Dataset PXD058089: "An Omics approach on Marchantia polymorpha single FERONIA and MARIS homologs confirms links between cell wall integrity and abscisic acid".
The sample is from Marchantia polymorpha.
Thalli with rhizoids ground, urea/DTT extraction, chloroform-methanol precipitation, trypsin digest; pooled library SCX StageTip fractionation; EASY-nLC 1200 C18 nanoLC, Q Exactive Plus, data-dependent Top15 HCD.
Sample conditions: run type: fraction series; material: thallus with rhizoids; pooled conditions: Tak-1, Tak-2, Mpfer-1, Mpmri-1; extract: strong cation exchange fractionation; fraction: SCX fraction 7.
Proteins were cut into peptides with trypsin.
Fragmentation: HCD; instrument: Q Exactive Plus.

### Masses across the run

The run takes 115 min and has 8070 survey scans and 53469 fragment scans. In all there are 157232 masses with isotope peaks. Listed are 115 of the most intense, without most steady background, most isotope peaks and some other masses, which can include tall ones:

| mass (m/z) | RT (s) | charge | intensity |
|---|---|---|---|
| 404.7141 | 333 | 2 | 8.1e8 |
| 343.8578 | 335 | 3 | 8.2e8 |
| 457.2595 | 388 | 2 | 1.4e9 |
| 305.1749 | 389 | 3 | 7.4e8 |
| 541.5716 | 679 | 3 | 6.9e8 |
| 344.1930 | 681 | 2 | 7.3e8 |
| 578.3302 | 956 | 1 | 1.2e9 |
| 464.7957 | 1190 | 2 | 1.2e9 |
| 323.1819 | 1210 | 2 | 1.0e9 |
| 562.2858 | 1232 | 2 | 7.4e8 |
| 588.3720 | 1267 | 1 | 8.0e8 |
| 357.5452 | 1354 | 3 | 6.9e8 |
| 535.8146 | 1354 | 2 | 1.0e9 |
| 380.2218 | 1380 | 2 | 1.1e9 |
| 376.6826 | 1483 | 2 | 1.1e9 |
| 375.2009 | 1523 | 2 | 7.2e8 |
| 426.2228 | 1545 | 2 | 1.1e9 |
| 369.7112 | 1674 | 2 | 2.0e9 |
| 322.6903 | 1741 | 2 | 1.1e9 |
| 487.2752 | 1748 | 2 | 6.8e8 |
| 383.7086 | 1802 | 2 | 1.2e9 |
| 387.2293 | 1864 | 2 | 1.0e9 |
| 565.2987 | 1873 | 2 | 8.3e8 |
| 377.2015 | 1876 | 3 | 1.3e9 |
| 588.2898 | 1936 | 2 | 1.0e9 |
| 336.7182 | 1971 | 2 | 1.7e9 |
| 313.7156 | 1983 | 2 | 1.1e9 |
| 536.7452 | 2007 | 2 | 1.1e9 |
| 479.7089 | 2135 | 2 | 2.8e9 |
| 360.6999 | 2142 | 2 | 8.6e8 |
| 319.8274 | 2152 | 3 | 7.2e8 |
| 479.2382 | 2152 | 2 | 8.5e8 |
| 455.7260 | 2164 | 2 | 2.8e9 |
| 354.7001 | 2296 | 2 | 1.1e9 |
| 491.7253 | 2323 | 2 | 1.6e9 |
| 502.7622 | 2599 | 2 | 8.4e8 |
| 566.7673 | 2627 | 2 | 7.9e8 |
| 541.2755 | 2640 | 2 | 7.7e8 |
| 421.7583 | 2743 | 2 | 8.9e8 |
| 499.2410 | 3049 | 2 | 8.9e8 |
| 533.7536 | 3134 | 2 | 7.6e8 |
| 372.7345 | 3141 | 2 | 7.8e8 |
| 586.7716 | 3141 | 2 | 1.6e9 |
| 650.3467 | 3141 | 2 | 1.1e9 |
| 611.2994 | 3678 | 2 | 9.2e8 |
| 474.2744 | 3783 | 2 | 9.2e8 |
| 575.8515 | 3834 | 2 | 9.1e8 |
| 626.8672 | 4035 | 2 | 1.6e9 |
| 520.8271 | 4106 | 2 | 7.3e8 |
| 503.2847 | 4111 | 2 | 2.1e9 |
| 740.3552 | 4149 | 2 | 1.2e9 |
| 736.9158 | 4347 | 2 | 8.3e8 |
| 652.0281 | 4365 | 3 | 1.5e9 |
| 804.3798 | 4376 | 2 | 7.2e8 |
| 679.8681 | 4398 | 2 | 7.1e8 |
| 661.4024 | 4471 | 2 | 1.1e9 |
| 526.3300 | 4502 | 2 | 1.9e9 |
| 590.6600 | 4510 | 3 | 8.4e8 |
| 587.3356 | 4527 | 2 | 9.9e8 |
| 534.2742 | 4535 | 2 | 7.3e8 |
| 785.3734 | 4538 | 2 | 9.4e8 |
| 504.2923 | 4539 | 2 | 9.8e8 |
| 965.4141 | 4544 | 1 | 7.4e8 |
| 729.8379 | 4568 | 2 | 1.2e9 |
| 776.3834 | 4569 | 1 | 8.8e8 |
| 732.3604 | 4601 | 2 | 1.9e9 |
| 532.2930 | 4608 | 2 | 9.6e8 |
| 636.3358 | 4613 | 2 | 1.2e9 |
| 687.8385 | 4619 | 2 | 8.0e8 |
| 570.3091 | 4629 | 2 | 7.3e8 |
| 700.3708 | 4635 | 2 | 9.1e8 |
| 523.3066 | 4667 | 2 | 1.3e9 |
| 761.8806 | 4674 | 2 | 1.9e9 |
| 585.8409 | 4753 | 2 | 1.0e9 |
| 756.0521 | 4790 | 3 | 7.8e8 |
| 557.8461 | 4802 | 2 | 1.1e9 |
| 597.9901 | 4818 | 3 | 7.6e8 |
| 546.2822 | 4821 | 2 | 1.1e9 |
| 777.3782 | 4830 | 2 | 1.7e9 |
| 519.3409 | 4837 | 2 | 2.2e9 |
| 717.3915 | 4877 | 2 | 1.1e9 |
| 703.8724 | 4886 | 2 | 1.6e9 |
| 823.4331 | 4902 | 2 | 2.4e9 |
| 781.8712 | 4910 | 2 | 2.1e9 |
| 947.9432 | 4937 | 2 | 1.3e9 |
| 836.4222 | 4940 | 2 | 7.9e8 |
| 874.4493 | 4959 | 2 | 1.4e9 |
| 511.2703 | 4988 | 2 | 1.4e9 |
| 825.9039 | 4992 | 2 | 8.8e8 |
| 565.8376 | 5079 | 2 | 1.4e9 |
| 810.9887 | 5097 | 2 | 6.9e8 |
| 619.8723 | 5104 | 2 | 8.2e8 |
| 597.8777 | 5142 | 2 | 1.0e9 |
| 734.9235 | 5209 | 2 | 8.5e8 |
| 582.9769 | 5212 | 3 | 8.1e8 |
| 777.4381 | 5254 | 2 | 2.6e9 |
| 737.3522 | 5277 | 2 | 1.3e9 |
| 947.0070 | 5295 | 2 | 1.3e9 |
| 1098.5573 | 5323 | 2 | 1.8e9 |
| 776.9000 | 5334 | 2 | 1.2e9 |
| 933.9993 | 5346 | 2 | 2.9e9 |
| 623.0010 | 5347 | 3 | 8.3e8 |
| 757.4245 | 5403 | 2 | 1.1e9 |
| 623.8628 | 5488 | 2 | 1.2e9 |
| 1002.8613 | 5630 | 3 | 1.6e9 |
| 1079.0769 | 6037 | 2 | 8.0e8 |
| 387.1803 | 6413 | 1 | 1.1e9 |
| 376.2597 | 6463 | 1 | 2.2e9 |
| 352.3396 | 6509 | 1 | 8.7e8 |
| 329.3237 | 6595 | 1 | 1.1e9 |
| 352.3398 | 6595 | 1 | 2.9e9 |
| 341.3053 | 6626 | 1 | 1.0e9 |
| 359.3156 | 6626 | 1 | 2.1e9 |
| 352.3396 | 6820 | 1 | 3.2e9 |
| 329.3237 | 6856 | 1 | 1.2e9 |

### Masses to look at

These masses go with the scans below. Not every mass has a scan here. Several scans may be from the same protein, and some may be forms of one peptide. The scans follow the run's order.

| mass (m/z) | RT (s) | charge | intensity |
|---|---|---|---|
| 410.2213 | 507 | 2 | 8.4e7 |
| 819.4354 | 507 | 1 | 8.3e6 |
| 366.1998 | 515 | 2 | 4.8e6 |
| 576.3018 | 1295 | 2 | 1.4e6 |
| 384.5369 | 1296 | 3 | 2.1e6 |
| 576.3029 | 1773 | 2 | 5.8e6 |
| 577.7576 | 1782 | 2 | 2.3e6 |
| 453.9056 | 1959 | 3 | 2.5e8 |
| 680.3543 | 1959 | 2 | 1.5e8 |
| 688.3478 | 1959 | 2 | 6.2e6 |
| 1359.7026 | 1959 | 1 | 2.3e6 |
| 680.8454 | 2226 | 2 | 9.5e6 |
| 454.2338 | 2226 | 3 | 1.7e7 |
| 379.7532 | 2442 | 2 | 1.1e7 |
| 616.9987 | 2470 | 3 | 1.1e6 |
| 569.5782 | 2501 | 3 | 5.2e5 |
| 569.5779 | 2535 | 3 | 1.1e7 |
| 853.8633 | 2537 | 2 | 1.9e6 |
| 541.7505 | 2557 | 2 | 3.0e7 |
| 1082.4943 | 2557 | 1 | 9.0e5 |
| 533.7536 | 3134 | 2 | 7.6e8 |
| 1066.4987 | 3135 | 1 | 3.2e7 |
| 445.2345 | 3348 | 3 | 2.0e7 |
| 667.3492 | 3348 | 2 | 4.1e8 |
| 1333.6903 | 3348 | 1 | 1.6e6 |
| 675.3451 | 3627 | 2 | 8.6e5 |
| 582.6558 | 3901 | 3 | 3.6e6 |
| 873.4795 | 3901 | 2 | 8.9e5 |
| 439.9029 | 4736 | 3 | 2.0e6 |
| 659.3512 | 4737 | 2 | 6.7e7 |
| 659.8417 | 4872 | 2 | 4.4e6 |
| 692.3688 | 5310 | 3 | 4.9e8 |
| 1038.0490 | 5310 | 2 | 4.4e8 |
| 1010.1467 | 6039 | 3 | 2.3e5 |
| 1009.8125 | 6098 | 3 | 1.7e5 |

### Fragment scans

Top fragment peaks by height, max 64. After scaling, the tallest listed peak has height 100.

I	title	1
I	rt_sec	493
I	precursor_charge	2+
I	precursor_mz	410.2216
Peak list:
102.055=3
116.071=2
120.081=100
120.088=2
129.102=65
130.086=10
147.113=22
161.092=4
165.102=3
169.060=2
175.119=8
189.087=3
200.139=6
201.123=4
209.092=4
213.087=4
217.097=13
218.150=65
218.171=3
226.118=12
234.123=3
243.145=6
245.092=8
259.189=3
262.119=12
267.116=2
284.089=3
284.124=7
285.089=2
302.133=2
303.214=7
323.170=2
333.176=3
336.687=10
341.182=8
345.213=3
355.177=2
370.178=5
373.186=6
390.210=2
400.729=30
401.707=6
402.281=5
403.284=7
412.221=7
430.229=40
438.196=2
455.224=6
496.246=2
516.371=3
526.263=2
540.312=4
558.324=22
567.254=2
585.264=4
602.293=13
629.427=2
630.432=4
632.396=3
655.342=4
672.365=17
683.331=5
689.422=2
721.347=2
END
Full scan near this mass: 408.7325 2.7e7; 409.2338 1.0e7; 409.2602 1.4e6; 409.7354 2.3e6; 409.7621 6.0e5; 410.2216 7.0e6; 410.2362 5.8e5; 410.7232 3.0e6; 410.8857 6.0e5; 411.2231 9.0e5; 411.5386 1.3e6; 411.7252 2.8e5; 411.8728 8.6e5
Hits:
#1 FNKPDAK 0.99
From: transketolase (AXG93_3340s1130, A0A176VV86)
Ion assignments: 147.113 (y(1)); 218.150 (y(2)); 333.176 (y(3)); 430.229 (y(4)); 558.324 (y(5)); 672.365 (y(6)); 336.687 (y(6)²⁺); 262.119 (b(2)); 390.210 (b(3)); 602.293 (b(5)); 129.102 (y(1)-H2O); 130.086 (y(1)-NH3); 200.139 (y(2)-H2O); 201.123 (y(2)-NH3); 412.221 (y(4)-H2O); 540.312 (y(5)-H2O); 655.342 (y(6)-NH3); 245.092 (b(2)-NH3); 373.186 (b(3)-NH3); 585.264 (b(5)-NH3); 234.123 (a(2)); 401.707 (p-NH3²⁺); 213.087 (int PD); 243.145 (int NK); 284.124 (int PDA); 341.182 (int KPD); 455.224 (int NKPD); 120.081 (immonium F)

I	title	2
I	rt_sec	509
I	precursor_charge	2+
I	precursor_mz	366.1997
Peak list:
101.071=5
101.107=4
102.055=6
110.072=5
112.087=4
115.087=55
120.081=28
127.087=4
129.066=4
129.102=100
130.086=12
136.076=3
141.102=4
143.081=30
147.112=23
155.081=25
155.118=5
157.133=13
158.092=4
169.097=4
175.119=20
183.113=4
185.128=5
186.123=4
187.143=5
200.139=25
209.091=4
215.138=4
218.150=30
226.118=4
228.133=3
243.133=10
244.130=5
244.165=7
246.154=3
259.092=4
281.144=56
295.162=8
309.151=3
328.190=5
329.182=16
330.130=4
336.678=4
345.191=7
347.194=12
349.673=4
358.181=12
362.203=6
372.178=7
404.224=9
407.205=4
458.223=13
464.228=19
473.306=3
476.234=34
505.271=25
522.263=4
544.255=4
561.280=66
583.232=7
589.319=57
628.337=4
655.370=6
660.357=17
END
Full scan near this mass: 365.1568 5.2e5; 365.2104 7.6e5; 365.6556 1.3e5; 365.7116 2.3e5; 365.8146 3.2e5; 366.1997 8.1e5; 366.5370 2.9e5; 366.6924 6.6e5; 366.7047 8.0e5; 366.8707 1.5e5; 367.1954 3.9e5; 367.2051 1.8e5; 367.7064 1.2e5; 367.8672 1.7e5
Hits:
#1 AAIEEAK 0.75
#2 AALEEAK 0.20
I/L variants: identical fragment masses.
From: transketolase (AXG93_3340s1130, A0A176VV86)
Ion assignments, taking the likeliest candidate: 147.112 (y(1)); 218.150 (y(2)); 347.194 (y(3)); 476.234 (y(4)); 589.319 (y(5)); 295.162 (y(5)²⁺); 660.357 (y(6)); 143.081 (b(2)); 129.102 (y(1)-H2O); 130.086 (y(1)-NH3); 200.139 (y(2)-H2O); 329.182 (y(3)-H2O); 458.223 (y(4)-H2O); 115.087 (a(2)); 330.130 (int EEA); 372.178 (int IEE); 101.107 (immonium K); 102.055 (immonium E)

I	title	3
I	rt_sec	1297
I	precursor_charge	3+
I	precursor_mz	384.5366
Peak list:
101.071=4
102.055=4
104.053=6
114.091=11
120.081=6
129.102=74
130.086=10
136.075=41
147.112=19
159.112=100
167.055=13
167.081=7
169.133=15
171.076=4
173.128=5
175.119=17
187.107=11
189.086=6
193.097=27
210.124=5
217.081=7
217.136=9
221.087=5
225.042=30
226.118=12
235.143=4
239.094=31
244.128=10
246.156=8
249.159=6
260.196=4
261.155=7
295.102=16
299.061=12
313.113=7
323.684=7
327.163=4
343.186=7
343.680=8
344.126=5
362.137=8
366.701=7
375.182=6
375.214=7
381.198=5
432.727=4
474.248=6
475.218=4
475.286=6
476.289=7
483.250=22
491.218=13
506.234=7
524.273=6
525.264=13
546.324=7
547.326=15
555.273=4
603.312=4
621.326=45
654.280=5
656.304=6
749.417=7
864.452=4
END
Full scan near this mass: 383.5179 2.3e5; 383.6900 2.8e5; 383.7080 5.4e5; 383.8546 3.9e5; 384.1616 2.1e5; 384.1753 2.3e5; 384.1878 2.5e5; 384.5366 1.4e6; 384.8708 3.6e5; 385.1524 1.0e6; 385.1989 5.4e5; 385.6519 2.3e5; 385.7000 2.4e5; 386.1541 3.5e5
Hits:
#1 SVTDKPTM(+31.99)IK 0.90
From: transketolase (AXG93_3340s1130, A0A176VV86)
Ion assignments: 147.112 (y(1)); 260.196 (y(2)); 524.273 (y(4)); 621.326 (y(5)); 749.417 (y(6)); 375.214 (y(6)²⁺); 864.452 (y(7)); 432.727 (y(7)²⁺); 483.250 (y(8)²⁺); 187.107 (b(2)); 129.102 (y(1)-H2O); 130.086 (y(1)-NH3); 603.312 (y(5)-H2O); 366.701 (y(6)-NH3²⁺); 474.248 (y(8)-H2O²⁺); 159.112 (a(2)); 344.126 (int PTM(+31.99)-H2O); 362.137 (int PTM(+31.99)); 475.218 (int PTM(+31.99)I); 104.053 (immonium M)

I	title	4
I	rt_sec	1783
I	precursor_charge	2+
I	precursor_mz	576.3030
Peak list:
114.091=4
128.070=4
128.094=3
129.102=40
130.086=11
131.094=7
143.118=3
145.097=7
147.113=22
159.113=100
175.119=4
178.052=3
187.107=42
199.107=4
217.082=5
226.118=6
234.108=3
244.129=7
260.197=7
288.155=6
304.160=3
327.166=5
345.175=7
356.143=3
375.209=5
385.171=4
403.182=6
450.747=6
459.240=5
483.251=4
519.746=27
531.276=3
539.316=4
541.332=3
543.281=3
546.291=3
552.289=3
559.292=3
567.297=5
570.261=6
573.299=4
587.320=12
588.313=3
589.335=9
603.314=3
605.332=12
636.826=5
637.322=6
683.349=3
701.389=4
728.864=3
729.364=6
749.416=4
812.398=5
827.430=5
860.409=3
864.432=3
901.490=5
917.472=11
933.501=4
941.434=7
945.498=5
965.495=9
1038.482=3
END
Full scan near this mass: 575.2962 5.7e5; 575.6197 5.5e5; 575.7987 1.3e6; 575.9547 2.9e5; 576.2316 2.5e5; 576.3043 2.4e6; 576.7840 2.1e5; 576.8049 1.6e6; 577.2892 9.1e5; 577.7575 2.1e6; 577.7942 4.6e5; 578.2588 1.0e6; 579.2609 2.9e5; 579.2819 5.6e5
Same neutral mass as scan 3, at another charge, but 8 min later. A modification may sit on another residue here, which would move the fragments between the two sites. Shared peaks include scan 3's b(2), y(1), y(2), y(6) and y(8)²⁺.
Hits:
#1 SVTDKP(+15.99)TM(+15.99)IK 0.65
From: transketolase (AXG93_3340s1130, A0A176VV86), if the peptide is right
Ion assignments: 147.113 (y(1)); 260.197 (y(2)); 749.416 (y(6)); 965.495 (y(8)); 483.251 (y(8)²⁺); 187.107 (b(2)); 288.155 (b(3)); 403.182 (b(4)); 531.276 (b(5)); 129.102 (y(1)-H2O); 130.086 (y(1)-NH3); 603.314 (y(5)-H2O); 385.171 (b(4)-H2O); 159.113 (a(2)); 567.297 (p-H2O²⁺); 217.082 (int TD); 244.129 (int DK); 327.166 (int TDK-H2O); 345.175 (int TDK)

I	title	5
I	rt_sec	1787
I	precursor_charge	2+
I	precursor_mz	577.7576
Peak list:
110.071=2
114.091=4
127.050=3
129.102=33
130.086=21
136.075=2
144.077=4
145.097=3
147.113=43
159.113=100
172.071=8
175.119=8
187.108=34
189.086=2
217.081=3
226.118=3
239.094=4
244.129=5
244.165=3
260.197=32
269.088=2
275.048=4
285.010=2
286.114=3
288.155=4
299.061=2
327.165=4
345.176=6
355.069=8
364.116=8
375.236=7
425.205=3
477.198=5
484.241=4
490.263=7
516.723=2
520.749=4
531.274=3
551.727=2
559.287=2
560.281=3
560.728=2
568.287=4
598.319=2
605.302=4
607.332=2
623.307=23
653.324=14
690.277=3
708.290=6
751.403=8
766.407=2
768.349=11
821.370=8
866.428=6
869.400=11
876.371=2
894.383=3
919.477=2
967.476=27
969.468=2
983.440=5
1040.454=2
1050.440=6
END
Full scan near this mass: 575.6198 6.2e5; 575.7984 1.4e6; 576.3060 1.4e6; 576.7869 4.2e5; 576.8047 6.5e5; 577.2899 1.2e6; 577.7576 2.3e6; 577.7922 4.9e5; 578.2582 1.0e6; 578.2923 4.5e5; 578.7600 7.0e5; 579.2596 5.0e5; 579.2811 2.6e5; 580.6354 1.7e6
Hits:
#1 NGNTDYDSIR 0.99
From: transketolase (AXG93_3340s1130, A0A176VV86)
Ion assignments: 175.119 (y(1)); 375.236 (y(3)); 490.263 (y(4)); 653.324 (y(5)); 327.165 (y(5)²⁺); 768.349 (y(6)); 869.400 (y(7)); 983.440 (y(8)); 1040.454 (y(9)); 172.071 (b(2)); 286.114 (b(3)); 269.088 (b(3)-NH3); 144.077 (a(2)); 136.075 (immonium Y)

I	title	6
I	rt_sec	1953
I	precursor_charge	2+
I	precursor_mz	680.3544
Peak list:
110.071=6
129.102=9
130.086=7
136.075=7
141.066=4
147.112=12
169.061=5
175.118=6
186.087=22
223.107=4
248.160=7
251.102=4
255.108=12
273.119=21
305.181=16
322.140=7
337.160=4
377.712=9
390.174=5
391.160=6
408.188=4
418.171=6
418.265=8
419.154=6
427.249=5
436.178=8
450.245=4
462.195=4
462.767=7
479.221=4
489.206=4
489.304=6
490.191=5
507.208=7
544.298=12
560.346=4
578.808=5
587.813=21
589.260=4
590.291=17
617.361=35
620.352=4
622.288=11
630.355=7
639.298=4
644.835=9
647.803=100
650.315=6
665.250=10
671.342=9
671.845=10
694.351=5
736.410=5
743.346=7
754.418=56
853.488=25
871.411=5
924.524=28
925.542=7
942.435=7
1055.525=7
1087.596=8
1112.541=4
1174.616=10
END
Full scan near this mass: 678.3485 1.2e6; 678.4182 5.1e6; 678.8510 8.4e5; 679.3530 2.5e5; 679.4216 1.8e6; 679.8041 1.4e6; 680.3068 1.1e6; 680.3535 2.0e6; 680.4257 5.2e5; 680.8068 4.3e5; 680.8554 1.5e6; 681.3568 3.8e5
Hits:
#1 ANSYAVHGAALGTK 0.99
From: transketolase (AXG93_3340s1130, A0A176VV86)
Ion assignments: 147.112 (y(1)); 248.160 (y(2)); 305.181 (y(3)); 418.265 (y(4)); 489.304 (y(5)); 617.361 (y(7)); 754.418 (y(8)); 377.712 (y(8)²⁺); 853.488 (y(9)); 427.249 (y(9)²⁺); 924.524 (y(10)); 462.767 (y(10)²⁺); 1087.596 (y(11)); 544.298 (y(11)²⁺); 1174.616 (y(12)); 587.813 (y(12)²⁺); 644.835 (y(13)²⁺); 186.087 (b(2)); 273.119 (b(3)); 436.178 (b(4)); 743.346 (b(7)); 871.411 (b(9)); 942.435 (b(10)); 1055.525 (b(11)); 1112.541 (b(12)); 129.102 (y(1)-H2O); 130.086 (y(1)-NH3); 736.410 (y(8)-H2O); 578.808 (y(12)-H2O²⁺); 169.061 (b(2)-NH3); 255.108 (b(3)-H2O); 418.171 (b(4)-H2O); 419.154 (b(4)-NH3); 489.206 (b(5)-H2O); 490.191 (b(5)-NH3); 589.260 (b(6)-NH3); 408.188 (a(4)); 671.342 (p-H2O²⁺); 671.845 (p-NH3²⁺); 223.107 (int SY-CO); 251.102 (int SY); 322.140 (int SYA); 337.160 (int HGAA); 110.071 (immonium H); 136.075 (immonium Y)

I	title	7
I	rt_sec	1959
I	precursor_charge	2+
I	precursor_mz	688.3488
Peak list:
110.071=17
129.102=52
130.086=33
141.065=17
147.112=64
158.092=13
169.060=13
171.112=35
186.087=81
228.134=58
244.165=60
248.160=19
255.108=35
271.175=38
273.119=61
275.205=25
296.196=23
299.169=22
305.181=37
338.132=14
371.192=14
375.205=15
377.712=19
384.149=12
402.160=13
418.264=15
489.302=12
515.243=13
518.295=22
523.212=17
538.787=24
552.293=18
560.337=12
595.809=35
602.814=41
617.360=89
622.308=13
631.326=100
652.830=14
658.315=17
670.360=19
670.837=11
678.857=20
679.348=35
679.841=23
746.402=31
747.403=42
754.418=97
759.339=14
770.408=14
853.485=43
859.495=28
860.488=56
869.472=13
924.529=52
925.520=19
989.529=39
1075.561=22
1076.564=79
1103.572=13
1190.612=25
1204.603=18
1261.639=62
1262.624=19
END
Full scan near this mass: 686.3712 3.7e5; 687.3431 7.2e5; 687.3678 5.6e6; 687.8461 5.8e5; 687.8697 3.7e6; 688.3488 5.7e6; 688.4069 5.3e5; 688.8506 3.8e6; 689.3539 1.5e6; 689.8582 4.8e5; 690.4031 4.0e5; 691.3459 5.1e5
Hits: not identified

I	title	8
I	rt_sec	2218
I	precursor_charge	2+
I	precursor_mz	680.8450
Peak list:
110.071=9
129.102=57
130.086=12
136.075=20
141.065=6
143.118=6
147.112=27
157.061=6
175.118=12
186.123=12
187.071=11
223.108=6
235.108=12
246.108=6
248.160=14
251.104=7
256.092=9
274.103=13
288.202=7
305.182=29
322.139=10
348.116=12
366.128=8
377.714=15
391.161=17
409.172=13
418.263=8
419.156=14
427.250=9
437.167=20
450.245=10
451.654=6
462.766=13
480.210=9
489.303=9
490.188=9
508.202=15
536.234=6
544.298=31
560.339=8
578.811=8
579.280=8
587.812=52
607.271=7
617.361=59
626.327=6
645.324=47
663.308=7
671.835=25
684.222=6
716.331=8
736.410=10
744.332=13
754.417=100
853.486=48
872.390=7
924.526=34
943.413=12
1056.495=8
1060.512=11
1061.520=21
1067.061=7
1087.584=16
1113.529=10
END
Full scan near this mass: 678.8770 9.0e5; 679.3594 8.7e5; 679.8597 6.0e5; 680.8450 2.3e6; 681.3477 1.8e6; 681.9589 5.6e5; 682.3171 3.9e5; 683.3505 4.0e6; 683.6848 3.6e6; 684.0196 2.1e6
Relative to scan 6, the neutral mass is about 0.98 Da heavier. Recurring here: that scan's y(8)²⁺, y(9), y(9)²⁺, y(10), y(10)²⁺, y(11), y(11)²⁺ and y(12)²⁺. Moved by the same mass: scan 6's b(2) to 187.071, b(3) to 274.103, b(4) to 437.167, b(7) to 744.332, b(9) to 872.390.
Hits:
#1 AN(+0.98)SYAVHGAALGTK 0.99
From: transketolase (AXG93_3340s1130, A0A176VV86)
Ion assignments: 147.112 (y(1)); 248.160 (y(2)); 305.182 (y(3)); 418.263 (y(4)); 489.303 (y(5)); 560.339 (y(6)); 617.361 (y(7)); 754.417 (y(8)); 377.714 (y(8)²⁺); 853.486 (y(9)); 427.250 (y(9)²⁺); 924.526 (y(10)); 462.766 (y(10)²⁺); 1087.584 (y(11)); 544.298 (y(11)²⁺); 587.812 (y(12)²⁺); 645.324 (y(13)²⁺); 187.071 (b(2)); 274.103 (b(3)); 437.167 (b(4)); 508.202 (b(5)); 607.271 (b(6)); 744.332 (b(7)); 872.390 (b(9)); 1113.529 (b(12)); 129.102 (y(1)-H2O); 130.086 (y(1)-NH3); 736.410 (y(8)-H2O); 578.811 (y(12)-H2O²⁺); 256.092 (b(3)-H2O); 419.156 (b(4)-H2O); 490.188 (b(5)-H2O); 246.108 (a(3)); 409.172 (a(4)); 480.210 (a(5)); 579.280 (a(6)); 716.331 (a(7)); 671.835 (p-H2O²⁺); 223.108 (int SY-CO); 235.108 (int YA); 251.104 (int SY); 322.139 (int SYA); 348.116 (int N(+0.98)SY-H2O); 366.128 (int N(+0.98)SY); 110.071 (immonium H); 136.075 (immonium Y)

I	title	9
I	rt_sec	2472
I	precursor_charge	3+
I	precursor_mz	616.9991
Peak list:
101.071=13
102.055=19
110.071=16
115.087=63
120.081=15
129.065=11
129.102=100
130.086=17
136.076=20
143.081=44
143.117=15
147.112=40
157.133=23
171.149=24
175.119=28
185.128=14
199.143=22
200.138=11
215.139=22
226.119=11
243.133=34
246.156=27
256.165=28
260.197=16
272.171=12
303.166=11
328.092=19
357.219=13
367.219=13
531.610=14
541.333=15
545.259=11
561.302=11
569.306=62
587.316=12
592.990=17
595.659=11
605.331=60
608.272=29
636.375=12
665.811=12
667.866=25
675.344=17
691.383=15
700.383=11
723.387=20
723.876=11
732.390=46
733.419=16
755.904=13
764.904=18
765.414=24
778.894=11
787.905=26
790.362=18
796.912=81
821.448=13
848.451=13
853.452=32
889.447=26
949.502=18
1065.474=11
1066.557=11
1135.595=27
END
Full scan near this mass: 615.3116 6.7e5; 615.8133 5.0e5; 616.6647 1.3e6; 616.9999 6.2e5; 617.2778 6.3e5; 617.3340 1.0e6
Hits:
#1 AAIEEAKSVTDKPTM(+15.99)IK isolated at M+1 0.95
From: transketolase (AXG93_3340s1130, A0A176VV86)
Ion assignments: 147.112 (y(1)); 260.197 (y(2)); 605.331 (y(5)); 303.166 (y(5)²⁺); 733.419 (y(6)); 367.219 (y(6)²⁺); 848.451 (y(7)); 949.502 (y(8)); 1135.595 (y(10)); 667.866 (y(12)²⁺); 732.390 (y(13)²⁺); 796.912 (y(14)²⁺); 531.610 (y(14)³⁺); 853.452 (y(15)²⁺); 569.306 (y(15)³⁺); 143.081 (b(2)); 256.165 (b(3)); 129.102 (y(1)-H2O); 130.086 (y(1)-NH3); 541.333 (y(5)-CH4SO); 587.316 (y(5)-H2O); 723.387 (y(13)-H2O²⁺); 723.876 (y(13)-NH3²⁺); 787.905 (y(14)-H2O²⁺); 115.087 (a(2)); 157.133 (int AI-CO); 185.128 (int AI); 200.138 (int AK); 215.139 (int IE-CO); 243.133 (int IE); 102.055 (immonium E)

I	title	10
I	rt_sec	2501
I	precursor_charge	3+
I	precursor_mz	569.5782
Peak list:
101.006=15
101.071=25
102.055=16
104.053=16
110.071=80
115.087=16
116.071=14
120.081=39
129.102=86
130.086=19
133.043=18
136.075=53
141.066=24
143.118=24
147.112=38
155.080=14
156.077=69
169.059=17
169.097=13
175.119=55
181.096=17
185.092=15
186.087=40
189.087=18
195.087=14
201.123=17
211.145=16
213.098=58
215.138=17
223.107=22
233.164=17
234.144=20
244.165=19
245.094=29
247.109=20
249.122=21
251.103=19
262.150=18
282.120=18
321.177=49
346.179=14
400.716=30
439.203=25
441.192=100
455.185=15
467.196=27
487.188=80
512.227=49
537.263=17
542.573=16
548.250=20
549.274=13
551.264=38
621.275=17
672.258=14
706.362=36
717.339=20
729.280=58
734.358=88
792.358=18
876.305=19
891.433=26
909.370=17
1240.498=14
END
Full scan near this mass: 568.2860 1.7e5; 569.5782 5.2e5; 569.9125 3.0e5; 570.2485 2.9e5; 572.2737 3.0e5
Hits:
#1 ANSGHPGLPM(+15.99)GC(+57.02)APMGH 0.99
From: transketolase (AXG93_3340s1130, A0A176VV86)
Ion assignments: 156.077 (y(1)); 213.098 (y(2)); 441.192 (y(4)); 512.227 (y(5)); 672.258 (y(6)); 729.280 (y(7)); 487.188 (y(9)²⁺); 186.087 (b(2)); 467.196 (b(5)); 621.275 (b(7)); 734.358 (b(8)); 195.087 (y(2)-H2O); 909.370 (y(9)-CH4SO); 455.185 (y(9)-CH4SO²⁺); 169.059 (b(2)-NH3); 439.203 (a(5)); 706.362 (a(8)); 282.120 (int SGH); 104.053 (immonium M); 110.071 (immonium H); 133.043 (immonium C(cam))

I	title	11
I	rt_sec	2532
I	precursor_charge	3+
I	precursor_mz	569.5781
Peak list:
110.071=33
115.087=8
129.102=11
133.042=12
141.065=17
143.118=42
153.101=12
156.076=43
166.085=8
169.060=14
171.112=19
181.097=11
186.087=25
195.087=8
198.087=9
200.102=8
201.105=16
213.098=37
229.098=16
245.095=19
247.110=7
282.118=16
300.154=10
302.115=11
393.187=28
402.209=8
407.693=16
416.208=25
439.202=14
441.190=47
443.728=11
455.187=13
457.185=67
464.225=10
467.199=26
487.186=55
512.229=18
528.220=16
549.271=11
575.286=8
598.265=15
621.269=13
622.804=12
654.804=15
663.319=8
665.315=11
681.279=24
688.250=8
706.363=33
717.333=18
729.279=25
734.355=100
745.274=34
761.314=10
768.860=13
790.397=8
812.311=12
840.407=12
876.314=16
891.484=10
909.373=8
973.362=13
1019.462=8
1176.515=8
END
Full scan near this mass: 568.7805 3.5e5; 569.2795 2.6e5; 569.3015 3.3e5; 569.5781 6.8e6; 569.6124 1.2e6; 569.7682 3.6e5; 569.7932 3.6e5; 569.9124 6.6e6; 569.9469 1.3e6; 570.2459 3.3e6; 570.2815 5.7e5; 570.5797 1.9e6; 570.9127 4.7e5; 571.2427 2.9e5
Same precursor as scan 10. A modification may sit on another residue here, which would move the fragments between the two sites. Shared peaks include that scan's b(2), b(5), b(7), b(8), y(1), y(2) and y(9)²⁺.
Hits:
#1 ANSGHPGLPMGC(+57.02)APM(+15.99)GH 0.90
From: transketolase (AXG93_3340s1130, A0A176VV86)
Ion assignments: 156.076 (y(1)); 213.098 (y(2)); 457.185 (y(4)); 229.098 (y(4)²⁺); 528.220 (y(5)); 688.250 (y(6)); 745.274 (y(7)); 876.314 (y(8)); 973.362 (y(9)); 487.186 (y(9)²⁺); 761.314 (y(15)²⁺); 186.087 (b(2)); 467.199 (b(5)); 621.269 (b(7)); 734.355 (b(8)); 416.208 (b(9)²⁺); 1019.462 (b(11)); 195.087 (y(2)-H2O); 393.187 (y(4)-CH4SO); 464.225 (y(5)-CH4SO); 681.279 (y(7)-CH4SO); 812.311 (y(8)-CH4SO); 909.373 (y(9)-CH4SO); 455.187 (y(9)-CH4SO²⁺); 169.060 (b(2)-NH3); 717.333 (b(8)-NH3); 407.693 (b(9)-NH3²⁺); 439.202 (a(5)); 706.363 (a(8)); 143.118 (int GL-CO); 171.112 (int GL); 245.095 (int PM(+15.99)); 282.118 (int SGH); 302.115 (int PM(+15.99)G); 110.071 (immonium H); 133.042 (immonium C(cam))

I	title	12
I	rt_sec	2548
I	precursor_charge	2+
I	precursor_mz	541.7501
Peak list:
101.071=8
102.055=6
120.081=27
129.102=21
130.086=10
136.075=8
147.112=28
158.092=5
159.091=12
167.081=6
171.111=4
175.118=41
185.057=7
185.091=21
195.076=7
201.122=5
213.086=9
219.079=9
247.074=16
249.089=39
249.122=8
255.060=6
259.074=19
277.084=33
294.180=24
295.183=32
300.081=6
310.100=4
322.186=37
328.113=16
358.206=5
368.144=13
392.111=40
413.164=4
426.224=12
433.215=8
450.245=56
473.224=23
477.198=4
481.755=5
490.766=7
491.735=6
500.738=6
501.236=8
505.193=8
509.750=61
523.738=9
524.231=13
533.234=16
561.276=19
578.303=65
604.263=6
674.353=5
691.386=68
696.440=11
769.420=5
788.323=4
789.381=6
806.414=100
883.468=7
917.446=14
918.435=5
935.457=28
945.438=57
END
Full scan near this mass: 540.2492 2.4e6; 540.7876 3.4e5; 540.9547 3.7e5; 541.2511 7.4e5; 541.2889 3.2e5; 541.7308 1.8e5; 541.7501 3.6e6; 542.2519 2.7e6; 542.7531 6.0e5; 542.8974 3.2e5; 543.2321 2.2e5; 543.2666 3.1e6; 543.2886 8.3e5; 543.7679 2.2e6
Hits:
#1 M(+15.99)EDLQQFR 0.99
From: transketolase (AXG93_3340s1130, A0A176VV86)
Ion assignments: 175.118 (y(1)); 322.186 (y(2)); 450.245 (y(3)); 578.303 (y(4)); 691.386 (y(5)); 806.414 (y(6)); 935.457 (y(7)); 277.084 (b(2)); 392.111 (b(3)); 505.193 (b(4)); 158.092 (y(1)-NH3); 433.215 (y(3)-NH3); 561.276 (y(4)-NH3); 789.381 (y(6)-NH3); 917.446 (y(7)-H2O); 918.435 (y(7)-NH3); 213.086 (b(2)-CH4SO); 259.074 (b(2)-H2O); 328.113 (b(3)-CH4SO); 249.089 (a(2)); 477.198 (a(4)); 509.750 (p-CH4SO²⁺); 533.234 (p-NH3²⁺); 101.071 (immonium Q); 102.055 (immonium E); 120.081 (immonium F)

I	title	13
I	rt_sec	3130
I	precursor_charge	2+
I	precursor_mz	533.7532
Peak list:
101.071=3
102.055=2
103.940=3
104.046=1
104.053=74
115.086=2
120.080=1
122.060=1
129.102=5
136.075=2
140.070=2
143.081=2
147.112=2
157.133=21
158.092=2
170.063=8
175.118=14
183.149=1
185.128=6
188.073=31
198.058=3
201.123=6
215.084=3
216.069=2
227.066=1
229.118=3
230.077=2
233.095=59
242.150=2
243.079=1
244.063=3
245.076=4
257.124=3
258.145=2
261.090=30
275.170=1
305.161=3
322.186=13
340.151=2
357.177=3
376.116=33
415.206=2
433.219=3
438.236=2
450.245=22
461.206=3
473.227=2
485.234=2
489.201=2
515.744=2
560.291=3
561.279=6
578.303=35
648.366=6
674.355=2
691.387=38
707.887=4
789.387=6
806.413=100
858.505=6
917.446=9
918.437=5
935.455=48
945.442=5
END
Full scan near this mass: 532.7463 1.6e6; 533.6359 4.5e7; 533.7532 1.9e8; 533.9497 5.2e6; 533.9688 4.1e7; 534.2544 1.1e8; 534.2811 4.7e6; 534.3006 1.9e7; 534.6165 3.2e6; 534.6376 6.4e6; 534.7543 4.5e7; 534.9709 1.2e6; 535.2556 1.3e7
Compared with scan 12, the neutral mass is about 15.99 Da lighter. The peaks in common include scan 12's y(1), y(2), y(3), y(4), y(5), y(6) and y(7). Moved by the same mass: that scan's b(2) to 261.090, b(3) to 376.116, b(4) to 489.201.
Hits:
#1 MEDLQQFR 0.99
From: transketolase (AXG93_3340s1130, A0A176VV86)
Ion assignments: 175.118 (y(1)); 322.186 (y(2)); 450.245 (y(3)); 578.303 (y(4)); 691.387 (y(5)); 806.413 (y(6)); 935.455 (y(7)); 261.090 (b(2)); 376.116 (b(3)); 489.201 (b(4)); 158.092 (y(1)-NH3); 305.161 (y(2)-NH3); 433.219 (y(3)-NH3); 560.291 (y(4)-H2O); 561.279 (y(4)-NH3); 674.355 (y(5)-NH3); 789.387 (y(6)-NH3); 917.446 (y(7)-H2O); 918.437 (y(7)-NH3); 243.079 (b(2)-H2O); 233.095 (a(2)); 461.206 (a(4)); 201.123 (int DL-CO); 227.066 (int ED-H2O); 229.118 (int DL); 242.150 (int LQ); 245.076 (int ED); 257.124 (int QQ); 357.177 (int DLQ); 485.234 (int DLQQ); 101.071 (immonium Q); 102.055 (immonium E); 104.053 (immonium M); 120.080 (immonium F)

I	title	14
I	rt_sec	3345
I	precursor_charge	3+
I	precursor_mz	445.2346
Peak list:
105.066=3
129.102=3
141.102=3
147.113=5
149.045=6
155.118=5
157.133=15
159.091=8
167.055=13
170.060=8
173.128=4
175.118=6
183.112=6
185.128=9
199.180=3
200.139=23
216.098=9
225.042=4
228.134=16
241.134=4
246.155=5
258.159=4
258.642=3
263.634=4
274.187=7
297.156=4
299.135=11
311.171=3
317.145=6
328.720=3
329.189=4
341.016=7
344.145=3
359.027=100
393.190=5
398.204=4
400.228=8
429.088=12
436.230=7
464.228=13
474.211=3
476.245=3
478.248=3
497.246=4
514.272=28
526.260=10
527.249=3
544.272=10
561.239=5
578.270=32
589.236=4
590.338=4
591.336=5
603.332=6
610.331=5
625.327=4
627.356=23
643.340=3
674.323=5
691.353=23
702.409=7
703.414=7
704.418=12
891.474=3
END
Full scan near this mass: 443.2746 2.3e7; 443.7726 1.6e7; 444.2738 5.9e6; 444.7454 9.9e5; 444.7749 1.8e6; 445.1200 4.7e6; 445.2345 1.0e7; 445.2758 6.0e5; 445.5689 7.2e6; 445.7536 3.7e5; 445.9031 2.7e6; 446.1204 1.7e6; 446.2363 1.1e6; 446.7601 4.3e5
Hits:
#1 NLSQTVLNAM(+15.99)AR 0.99
From: transketolase (AXG93_3340s1130, A0A176VV86)
Ion assignments: 175.118 (y(1)); 246.155 (y(2)); 393.190 (y(3)); 464.228 (y(4)); 578.270 (y(5)); 691.353 (y(6)); 891.474 (y(8)); 610.331 (y(11)²⁺); 228.134 (b(2)); 544.272 (b(5)); 643.340 (b(6)); 400.228 (y(4)-CH4SO); 514.272 (y(5)-CH4SO); 561.239 (y(5)-NH3); 627.356 (y(6)-CH4SO); 674.323 (y(6)-NH3); 297.156 (b(3)-H2O); 526.260 (b(5)-H2O); 527.249 (b(5)-NH3); 625.327 (b(6)-H2O); 200.139 (a(2)); 299.135 (int SQT-H2O); 317.145 (int SQT)

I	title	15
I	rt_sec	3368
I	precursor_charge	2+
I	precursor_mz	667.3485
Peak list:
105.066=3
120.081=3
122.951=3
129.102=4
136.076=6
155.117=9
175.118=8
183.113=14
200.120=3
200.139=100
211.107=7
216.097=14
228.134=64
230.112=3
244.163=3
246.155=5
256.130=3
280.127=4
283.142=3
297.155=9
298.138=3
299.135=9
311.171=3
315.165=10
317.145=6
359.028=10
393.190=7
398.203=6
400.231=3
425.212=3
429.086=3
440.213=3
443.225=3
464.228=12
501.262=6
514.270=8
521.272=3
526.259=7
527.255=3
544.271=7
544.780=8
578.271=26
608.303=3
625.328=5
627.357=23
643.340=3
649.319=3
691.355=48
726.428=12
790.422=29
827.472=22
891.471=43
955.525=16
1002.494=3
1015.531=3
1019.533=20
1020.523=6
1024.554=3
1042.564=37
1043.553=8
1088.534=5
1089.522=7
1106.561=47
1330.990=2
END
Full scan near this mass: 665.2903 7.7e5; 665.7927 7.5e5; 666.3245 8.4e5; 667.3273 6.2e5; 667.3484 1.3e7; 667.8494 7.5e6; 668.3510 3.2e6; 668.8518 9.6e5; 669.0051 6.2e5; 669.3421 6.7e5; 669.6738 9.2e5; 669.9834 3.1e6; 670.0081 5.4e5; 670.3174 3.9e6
Same neutral mass as scan 14, in a different charge state and at about the same time. Recurring here: that scan's b(6), y(1), y(2), y(3), y(4), y(5), y(6) and y(8).
Hits:
#1 NLSQTVLNAM(+15.99)AR 0.99
From: transketolase (AXG93_3340s1130, A0A176VV86)
Ion assignments: 175.118 (y(1)); 246.155 (y(2)); 393.190 (y(3)); 464.228 (y(4)); 578.271 (y(5)); 691.355 (y(6)); 790.422 (y(7)); 891.471 (y(8)); 1019.533 (y(9)); 1106.561 (y(10)); 228.134 (b(2)); 315.165 (b(3)); 443.225 (b(4)); 544.271 (b(5)); 643.340 (b(6)); 1088.534 (b(10)); 400.231 (y(4)-CH4SO); 514.270 (y(5)-CH4SO); 627.357 (y(6)-CH4SO); 726.428 (y(7)-CH4SO); 827.472 (y(8)-CH4SO); 955.525 (y(9)-CH4SO); 1002.494 (y(9)-NH3); 501.262 (y(9)-H2O²⁺); 1042.564 (y(10)-CH4SO); 544.780 (y(10)-H2O²⁺); 211.107 (b(2)-NH3); 297.155 (b(3)-H2O); 298.138 (b(3)-NH3); 425.212 (b(4)-H2O); 526.259 (b(5)-H2O); 625.328 (b(6)-H2O); 200.139 (a(2)); 216.097 (int SQ); 230.112 (int QT); 299.135 (int SQT-H2O); 317.145 (int SQT)

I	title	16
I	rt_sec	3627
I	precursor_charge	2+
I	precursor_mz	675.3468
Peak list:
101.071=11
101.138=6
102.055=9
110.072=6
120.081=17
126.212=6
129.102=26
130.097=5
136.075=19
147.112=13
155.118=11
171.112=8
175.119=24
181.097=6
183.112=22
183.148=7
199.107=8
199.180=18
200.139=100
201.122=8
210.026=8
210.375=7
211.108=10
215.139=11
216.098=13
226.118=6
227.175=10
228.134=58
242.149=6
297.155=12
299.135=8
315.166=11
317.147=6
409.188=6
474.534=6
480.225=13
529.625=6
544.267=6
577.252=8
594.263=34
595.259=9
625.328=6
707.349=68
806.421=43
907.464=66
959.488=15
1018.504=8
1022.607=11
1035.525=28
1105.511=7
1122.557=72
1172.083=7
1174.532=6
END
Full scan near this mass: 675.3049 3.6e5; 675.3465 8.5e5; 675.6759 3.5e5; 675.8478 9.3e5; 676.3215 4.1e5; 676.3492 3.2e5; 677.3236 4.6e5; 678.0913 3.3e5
Compared with scan 15, the neutral mass is about 16.00 Da heavier. Recurring here: scan 15's b(2), b(3), b(5) and y(1). Shifted by that mass: that scan's y(3) to 409.188, y(4) to 480.225, y(5) to 594.263, y(6) to 707.349, y(7) to 806.421.
Hits:
#1 NLSQTVLNAM(+31.99)AR 0.85
From: transketolase (AXG93_3340s1130, A0A176VV86)
Ion assignments: 175.119 (y(1)); 409.188 (y(3)); 480.225 (y(4)); 594.263 (y(5)); 707.349 (y(6)); 806.421 (y(7)); 907.464 (y(8)); 1035.525 (y(9)); 1122.557 (y(10)); 228.134 (b(2)); 315.166 (b(3)); 544.267 (b(5)); 1018.504 (y(9)-NH3); 211.108 (b(2)-NH3); 297.155 (b(3)-H2O); 625.328 (b(6)-H2O); 200.139 (a(2)); 183.112 (int LS-H2O); 201.122 (int LS); 216.098 (int SQ); 299.135 (int SQT-H2O); 317.147 (int SQT); 101.071 (immonium Q)

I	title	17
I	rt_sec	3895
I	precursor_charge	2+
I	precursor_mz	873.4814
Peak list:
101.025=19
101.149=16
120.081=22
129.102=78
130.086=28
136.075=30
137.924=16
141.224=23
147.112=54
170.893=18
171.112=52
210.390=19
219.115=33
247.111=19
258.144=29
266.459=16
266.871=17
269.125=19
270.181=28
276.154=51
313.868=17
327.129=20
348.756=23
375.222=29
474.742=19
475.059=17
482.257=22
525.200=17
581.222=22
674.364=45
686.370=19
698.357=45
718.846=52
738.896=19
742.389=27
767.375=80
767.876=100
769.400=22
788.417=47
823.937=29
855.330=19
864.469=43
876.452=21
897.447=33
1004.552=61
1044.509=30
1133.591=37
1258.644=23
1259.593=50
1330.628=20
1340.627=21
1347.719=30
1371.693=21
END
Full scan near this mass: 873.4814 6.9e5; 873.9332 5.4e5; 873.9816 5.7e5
Hits:
#1 VAVETLEKTDTALVEK 0.99
From: transketolase (AXG93_3340s1130, A0A176VV86)
Ion assignments: 147.112 (y(1)); 276.154 (y(2)); 375.222 (y(3)); 876.452 (y(8)); 1004.552 (y(9)); 1133.591 (y(10)); 1347.719 (y(12)); 674.364 (y(12)²⁺); 738.896 (y(13)²⁺); 788.417 (y(14)²⁺); 823.937 (y(15)²⁺); 171.112 (b(2)); 270.181 (b(3)); 742.389 (b(7)); 1258.644 (b(12)); 686.370 (b(13)²⁺); 129.102 (y(1)-H2O); 130.086 (y(1)-NH3); 258.144 (y(2)-H2O); 482.257 (b(5)-H2O); 864.469 (p-H2O²⁺)

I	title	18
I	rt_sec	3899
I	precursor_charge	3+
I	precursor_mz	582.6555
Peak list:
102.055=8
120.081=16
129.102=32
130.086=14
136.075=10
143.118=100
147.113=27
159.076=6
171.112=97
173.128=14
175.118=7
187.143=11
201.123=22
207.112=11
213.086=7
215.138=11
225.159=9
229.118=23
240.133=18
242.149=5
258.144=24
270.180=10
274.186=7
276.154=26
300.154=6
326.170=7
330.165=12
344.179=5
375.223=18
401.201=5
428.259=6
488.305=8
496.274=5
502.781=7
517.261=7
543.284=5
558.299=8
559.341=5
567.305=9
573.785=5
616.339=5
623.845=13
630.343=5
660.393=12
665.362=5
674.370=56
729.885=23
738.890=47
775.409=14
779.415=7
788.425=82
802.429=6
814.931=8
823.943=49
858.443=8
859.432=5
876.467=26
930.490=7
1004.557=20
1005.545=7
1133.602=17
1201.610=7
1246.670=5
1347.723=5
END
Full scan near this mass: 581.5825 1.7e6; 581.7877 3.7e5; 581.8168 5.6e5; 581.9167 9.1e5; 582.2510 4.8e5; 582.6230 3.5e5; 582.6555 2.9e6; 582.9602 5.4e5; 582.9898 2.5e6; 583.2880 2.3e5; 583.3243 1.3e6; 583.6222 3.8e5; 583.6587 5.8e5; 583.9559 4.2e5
The same neutral mass as scan 17, in a different charge state and at about the same time. The peaks in common include that scan's y(8), y(9), y(10), y(12), y(12)²⁺, y(13)²⁺, y(14)²⁺ and y(15)²⁺.
Hits:
#1 VAVETLEKTDTALVEK 0.99
From: transketolase (AXG93_3340s1130, A0A176VV86)
Ion assignments: 147.113 (y(1)); 276.154 (y(2)); 375.223 (y(3)); 488.305 (y(4)); 559.341 (y(5)); 660.393 (y(6)); 775.409 (y(7)); 876.467 (y(8)); 1004.557 (y(9)); 502.781 (y(9)²⁺); 1133.602 (y(10)); 567.305 (y(10)²⁺); 623.845 (y(11)²⁺); 1347.723 (y(12)); 674.370 (y(12)²⁺); 738.890 (y(13)²⁺); 788.425 (y(14)²⁺); 823.943 (y(15)²⁺); 171.112 (b(2)); 270.180 (b(3)); 129.102 (y(1)-H2O); 130.086 (y(1)-NH3); 258.144 (y(2)-H2O); 859.432 (y(8)-NH3); 558.299 (y(10)-H2O²⁺); 665.362 (y(12)-H2O²⁺); 729.885 (y(13)-H2O²⁺); 779.415 (y(14)-H2O²⁺); 814.931 (y(15)-H2O²⁺); 143.118 (a(2)); 187.143 (int TL-CO); 201.123 (int VE-CO); 215.138 (int TL); 229.118 (int VE); 300.154 (int AVE); 326.170 (int ETL-H2O); 330.165 (int VET); 344.179 (int ETL); 401.201 (int AVET); 102.055 (immonium E)

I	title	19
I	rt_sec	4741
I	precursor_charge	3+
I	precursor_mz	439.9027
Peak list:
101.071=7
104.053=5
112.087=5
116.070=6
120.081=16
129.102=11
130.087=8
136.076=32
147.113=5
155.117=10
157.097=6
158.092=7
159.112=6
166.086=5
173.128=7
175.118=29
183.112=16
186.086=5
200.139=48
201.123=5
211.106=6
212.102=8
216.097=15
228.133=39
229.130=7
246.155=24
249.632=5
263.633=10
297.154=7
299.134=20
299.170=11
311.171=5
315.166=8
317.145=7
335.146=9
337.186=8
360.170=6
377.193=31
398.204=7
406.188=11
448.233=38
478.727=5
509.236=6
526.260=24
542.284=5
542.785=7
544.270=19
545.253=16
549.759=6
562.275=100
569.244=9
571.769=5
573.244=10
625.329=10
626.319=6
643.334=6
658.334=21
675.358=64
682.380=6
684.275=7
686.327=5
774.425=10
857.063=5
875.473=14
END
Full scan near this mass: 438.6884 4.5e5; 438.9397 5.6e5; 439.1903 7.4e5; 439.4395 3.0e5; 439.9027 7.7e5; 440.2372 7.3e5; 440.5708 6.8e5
Against scan 14, this peptide measures about 16.00 Da lighter. Recurring here: scan 14's b(2), b(5), b(6), y(1) and y(2). Shifted by that mass: that scan's y(3) to 377.193, y(4) to 448.233, y(5) to 562.275, y(6) to 675.358, y(8) to 875.473.
Hits:
#1 NLSQTVLNAMAR 0.99
From: transketolase (AXG93_3340s1130, A0A176VV86)
Ion assignments: 175.118 (y(1)); 246.155 (y(2)); 377.193 (y(3)); 448.233 (y(4)); 562.275 (y(5)); 675.358 (y(6)); 774.425 (y(7)); 875.473 (y(8)); 228.133 (b(2)); 315.166 (b(3)); 544.270 (b(5)); 643.334 (b(6)); 158.092 (y(1)-NH3); 229.130 (y(2)-NH3); 360.170 (y(3)-NH3); 545.253 (y(5)-NH3); 658.334 (y(6)-NH3); 211.106 (b(2)-NH3); 297.154 (b(3)-H2O); 526.260 (b(5)-H2O); 625.329 (b(6)-H2O); 200.139 (a(2)); 173.128 (int LS-CO); 183.112 (int LS-H2O); 186.086 (int NA); 201.123 (int LS); 216.097 (int SQ); 299.134 (int SQT-H2O); 299.170 (int LNA); 317.145 (int SQT); 101.071 (immonium Q); 104.053 (immonium M); 112.087 (immonium R-NH3)

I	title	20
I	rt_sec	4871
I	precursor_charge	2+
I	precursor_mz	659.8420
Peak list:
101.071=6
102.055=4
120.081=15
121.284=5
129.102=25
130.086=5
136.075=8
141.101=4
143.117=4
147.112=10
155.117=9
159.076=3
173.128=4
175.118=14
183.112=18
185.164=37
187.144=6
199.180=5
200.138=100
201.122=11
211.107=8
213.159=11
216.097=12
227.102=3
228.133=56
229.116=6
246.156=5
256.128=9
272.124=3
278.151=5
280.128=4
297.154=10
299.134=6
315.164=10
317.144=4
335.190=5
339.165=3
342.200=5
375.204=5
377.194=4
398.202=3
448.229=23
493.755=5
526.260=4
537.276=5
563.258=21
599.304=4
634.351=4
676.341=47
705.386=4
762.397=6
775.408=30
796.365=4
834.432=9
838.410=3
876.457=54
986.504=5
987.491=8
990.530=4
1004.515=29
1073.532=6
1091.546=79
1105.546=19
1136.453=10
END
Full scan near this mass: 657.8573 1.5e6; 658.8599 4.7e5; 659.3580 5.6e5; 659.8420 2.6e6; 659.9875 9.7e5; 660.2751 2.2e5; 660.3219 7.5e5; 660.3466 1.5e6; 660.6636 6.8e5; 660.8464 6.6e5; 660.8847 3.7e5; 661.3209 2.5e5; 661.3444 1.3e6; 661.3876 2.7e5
Compared with scan 19, the neutral mass is about 0.98 Da heavier. Shared peaks include that scan's b(2), b(3), y(1), y(2), y(3) and y(4). Moved by the same mass: that scan's y(5) to 563.258, y(6) to 676.341, y(7) to 775.408, y(8) to 876.457.
Hits:
#1 NLSQTVLN(+0.98)AMAR 0.99
From: transketolase (AXG93_3340s1130, A0A176VV86)
Ion assignments: 175.118 (y(1)); 246.156 (y(2)); 377.194 (y(3)); 448.229 (y(4)); 563.258 (y(5)); 676.341 (y(6)); 775.408 (y(7)); 876.457 (y(8)); 1004.515 (y(9)); 1091.546 (y(10)); 228.133 (b(2)); 315.164 (b(3)); 1073.532 (b(10)); 986.504 (y(9)-H2O); 987.491 (y(9)-NH3); 493.755 (y(9)-H2O²⁺); 537.276 (y(10)-H2O²⁺); 211.107 (b(2)-NH3); 297.154 (b(3)-H2O); 526.260 (b(5)-H2O); 200.138 (a(2)); 173.128 (int LS-CO); 183.112 (int LS-H2O); 185.164 (int VL-CO); 201.122 (int LS); 213.159 (int VL); 216.097 (int SQ); 229.116 (int LN(+0.98)); 299.134 (int SQT-H2O); 317.144 (int SQT); 101.071 (immonium Q)

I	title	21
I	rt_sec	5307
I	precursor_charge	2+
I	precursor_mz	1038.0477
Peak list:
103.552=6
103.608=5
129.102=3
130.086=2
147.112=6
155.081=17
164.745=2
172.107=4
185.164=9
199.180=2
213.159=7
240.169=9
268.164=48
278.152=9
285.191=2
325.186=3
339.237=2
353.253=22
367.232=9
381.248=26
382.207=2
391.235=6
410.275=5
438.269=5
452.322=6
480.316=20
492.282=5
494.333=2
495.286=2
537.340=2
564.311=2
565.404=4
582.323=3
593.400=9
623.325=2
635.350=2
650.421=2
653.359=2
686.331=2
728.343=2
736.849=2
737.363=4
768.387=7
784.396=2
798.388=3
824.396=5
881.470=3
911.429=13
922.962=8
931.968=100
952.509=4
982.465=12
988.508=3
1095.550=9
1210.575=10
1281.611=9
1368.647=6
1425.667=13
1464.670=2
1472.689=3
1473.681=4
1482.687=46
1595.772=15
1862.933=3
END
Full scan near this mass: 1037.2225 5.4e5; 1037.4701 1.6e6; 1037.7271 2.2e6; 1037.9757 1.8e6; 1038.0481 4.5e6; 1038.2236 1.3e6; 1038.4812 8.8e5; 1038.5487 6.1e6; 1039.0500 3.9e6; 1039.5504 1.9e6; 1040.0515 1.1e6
Hits:
#1 VLPGLIGGSADLASSNMTLMK 0.99
From: transketolase (AXG93_3340s1130, A0A176VV86)
Ion assignments: 147.112 (y(1)); 278.152 (y(2)); 391.235 (y(3)); 492.282 (y(4)); 623.325 (y(5)); 737.363 (y(6)); 824.396 (y(7)); 911.429 (y(8)); 982.465 (y(9)); 1095.550 (y(10)); 1210.575 (y(11)); 1281.611 (y(12)); 1368.647 (y(13)); 1425.667 (y(14)); 1482.687 (y(15)); 1595.772 (y(16)); 798.388 (y(16)²⁺); 1862.933 (y(19)); 931.968 (y(19)²⁺); 988.508 (y(20)²⁺); 213.159 (b(2)); 367.232 (b(4)); 480.316 (b(5)); 593.400 (b(6)); 650.421 (b(7)); 129.102 (y(1)-H2O); 130.086 (y(1)-NH3); 1464.670 (y(15)-H2O); 922.962 (y(19)-H2O²⁺); 185.164 (a(2)); 339.237 (a(4)); 452.322 (a(5)); 565.404 (a(6)); 155.081 (int PG); 268.164 (int LPG); 381.248 (int LPGL); 438.269 (int PGLIG)

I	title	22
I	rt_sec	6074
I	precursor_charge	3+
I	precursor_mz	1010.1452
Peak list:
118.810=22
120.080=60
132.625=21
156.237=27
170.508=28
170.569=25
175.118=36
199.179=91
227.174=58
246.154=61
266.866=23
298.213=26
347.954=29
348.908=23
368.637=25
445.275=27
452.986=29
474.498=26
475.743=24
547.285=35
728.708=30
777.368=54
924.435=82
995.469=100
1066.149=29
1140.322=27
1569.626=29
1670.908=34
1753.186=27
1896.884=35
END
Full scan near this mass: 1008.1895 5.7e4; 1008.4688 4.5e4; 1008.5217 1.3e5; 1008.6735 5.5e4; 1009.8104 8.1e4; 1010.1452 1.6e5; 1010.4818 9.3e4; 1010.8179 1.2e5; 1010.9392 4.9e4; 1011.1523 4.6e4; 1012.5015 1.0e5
Hits:
#1 LIAFYDDNHISIDGDTEIAFTESVDAR isolated at M+1 0.85
From: transketolase (AXG93_3340s1130, A0A176VV86)
Ion assignments: 175.118 (y(1)); 246.154 (y(2)); 547.285 (y(5)); 777.368 (y(7)); 924.435 (y(8)); 995.469 (y(9)); 227.174 (b(2)); 298.213 (b(3)); 445.275 (b(4)); 199.179 (a(2)); 120.080 (immonium F)

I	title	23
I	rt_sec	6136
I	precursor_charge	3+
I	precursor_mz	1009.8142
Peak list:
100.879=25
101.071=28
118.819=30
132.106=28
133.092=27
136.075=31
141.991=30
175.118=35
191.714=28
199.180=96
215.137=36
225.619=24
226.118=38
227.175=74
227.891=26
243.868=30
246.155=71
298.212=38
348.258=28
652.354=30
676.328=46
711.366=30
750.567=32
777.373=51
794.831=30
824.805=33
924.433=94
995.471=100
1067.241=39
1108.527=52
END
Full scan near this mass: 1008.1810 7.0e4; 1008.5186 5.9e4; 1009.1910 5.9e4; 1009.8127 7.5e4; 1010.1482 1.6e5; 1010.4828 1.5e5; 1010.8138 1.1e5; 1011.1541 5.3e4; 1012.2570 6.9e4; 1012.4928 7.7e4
Hits:
#1 LIAFYDDNHISIDGDTEIAFTESVDAR 0.90
From: transketolase (AXG93_3340s1130, A0A176VV86)
Ion assignments: 175.118 (y(1)); 246.155 (y(2)); 676.328 (y(6)); 777.373 (y(7)); 924.433 (y(8)); 995.471 (y(9)); 227.175 (b(2)); 298.212 (b(3)); 199.180 (a(2)); 136.075 (immonium Y)

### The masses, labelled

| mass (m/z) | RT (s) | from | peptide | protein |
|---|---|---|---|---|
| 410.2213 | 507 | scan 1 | FNKPDAK | transketolase (A0A176VV86) |
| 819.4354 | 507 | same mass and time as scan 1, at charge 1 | FNKPDAK | transketolase (A0A176VV86) |
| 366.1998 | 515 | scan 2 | AAIEEAK (I or L uncertain) | transketolase (A0A176VV86) |
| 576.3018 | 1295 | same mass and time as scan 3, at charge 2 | SVTDKPTM(+31.99)IK | transketolase (A0A176VV86) |
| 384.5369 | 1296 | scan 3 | SVTDKPTM(+31.99)IK | transketolase (A0A176VV86) |
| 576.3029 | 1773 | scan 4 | SVTDKP(+15.99)TM(+15.99)IK (uncertain) | transketolase (A0A176VV86), if the peptide is right |
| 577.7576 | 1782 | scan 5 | NGNTDYDSIR | transketolase (A0A176VV86) |
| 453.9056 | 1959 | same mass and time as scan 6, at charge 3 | ANSYAVHGAALGTK | transketolase (A0A176VV86) |
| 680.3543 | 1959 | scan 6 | ANSYAVHGAALGTK | transketolase (A0A176VV86) |
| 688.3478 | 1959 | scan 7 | unlabelled | - |
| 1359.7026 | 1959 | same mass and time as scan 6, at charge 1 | ANSYAVHGAALGTK | transketolase (A0A176VV86) |
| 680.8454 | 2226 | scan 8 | AN(+0.98)SYAVHGAALGTK | transketolase (A0A176VV86) |
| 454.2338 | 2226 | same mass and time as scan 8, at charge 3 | AN(+0.98)SYAVHGAALGTK | transketolase (A0A176VV86) |
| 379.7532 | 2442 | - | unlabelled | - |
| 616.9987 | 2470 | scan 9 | AAIEEAKSVTDKPTM(+15.99)IK isolated at M+1 | transketolase (A0A176VV86) |
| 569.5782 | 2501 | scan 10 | ANSGHPGLPM(+15.99)GC(+57.02)APMGH | transketolase (A0A176VV86) |
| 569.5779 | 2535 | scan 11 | ANSGHPGLPMGC(+57.02)APM(+15.99)GH | transketolase (A0A176VV86) |
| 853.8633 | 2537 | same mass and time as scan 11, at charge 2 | ANSGHPGLPMGC(+57.02)APM(+15.99)GH | transketolase (A0A176VV86) |
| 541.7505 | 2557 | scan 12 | M(+15.99)EDLQQFR | transketolase (A0A176VV86) |
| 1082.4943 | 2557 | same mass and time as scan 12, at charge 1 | M(+15.99)EDLQQFR | transketolase (A0A176VV86) |
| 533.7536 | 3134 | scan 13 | MEDLQQFR | transketolase (A0A176VV86) |
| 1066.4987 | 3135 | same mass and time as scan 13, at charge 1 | MEDLQQFR | transketolase (A0A176VV86) |
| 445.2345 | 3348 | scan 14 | NLSQTVLNAM(+15.99)AR | transketolase (A0A176VV86) |
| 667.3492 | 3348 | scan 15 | NLSQTVLNAM(+15.99)AR | transketolase (A0A176VV86) |
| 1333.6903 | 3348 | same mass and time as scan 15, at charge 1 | NLSQTVLNAM(+15.99)AR | transketolase (A0A176VV86) |
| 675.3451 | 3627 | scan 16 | NLSQTVLNAM(+31.99)AR | transketolase (A0A176VV86) |
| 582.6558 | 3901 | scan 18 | VAVETLEKTDTALVEK | transketolase (A0A176VV86) |
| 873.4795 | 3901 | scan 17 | VAVETLEKTDTALVEK | transketolase (A0A176VV86) |
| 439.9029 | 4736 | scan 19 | NLSQTVLNAMAR | transketolase (A0A176VV86) |
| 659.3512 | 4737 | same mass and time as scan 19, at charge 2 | NLSQTVLNAMAR | transketolase (A0A176VV86) |
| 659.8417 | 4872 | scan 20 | NLSQTVLN(+0.98)AMAR | transketolase (A0A176VV86) |
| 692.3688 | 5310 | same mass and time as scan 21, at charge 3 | VLPGLIGGSADLASSNMTLMK | transketolase (A0A176VV86) |
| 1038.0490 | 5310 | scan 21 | VLPGLIGGSADLASSNMTLMK | transketolase (A0A176VV86) |
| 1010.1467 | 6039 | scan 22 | LIAFYDDNHISIDGDTEIAFTESVDAR isolated at M+1 | transketolase (A0A176VV86) |
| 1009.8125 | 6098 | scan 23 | LIAFYDDNHISIDGDTEIAFTESVDAR | transketolase (A0A176VV86) |

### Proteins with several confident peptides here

- Scans 1, 2, 3, 5, 6, 8, 9, 10, 11, 12, 13, 14, 15, 16, 17, 18, 19, 20, 21, 22 and 23: 12 peptides of transketolase (AXG93_3340s1130, A0A176VV86). These scans cover residues 204-219, 235-251, 298-305, 351-357, 392-418, 431-457, 470-483 and 571-603 of its 877 residues. Scan 4 may belong here too.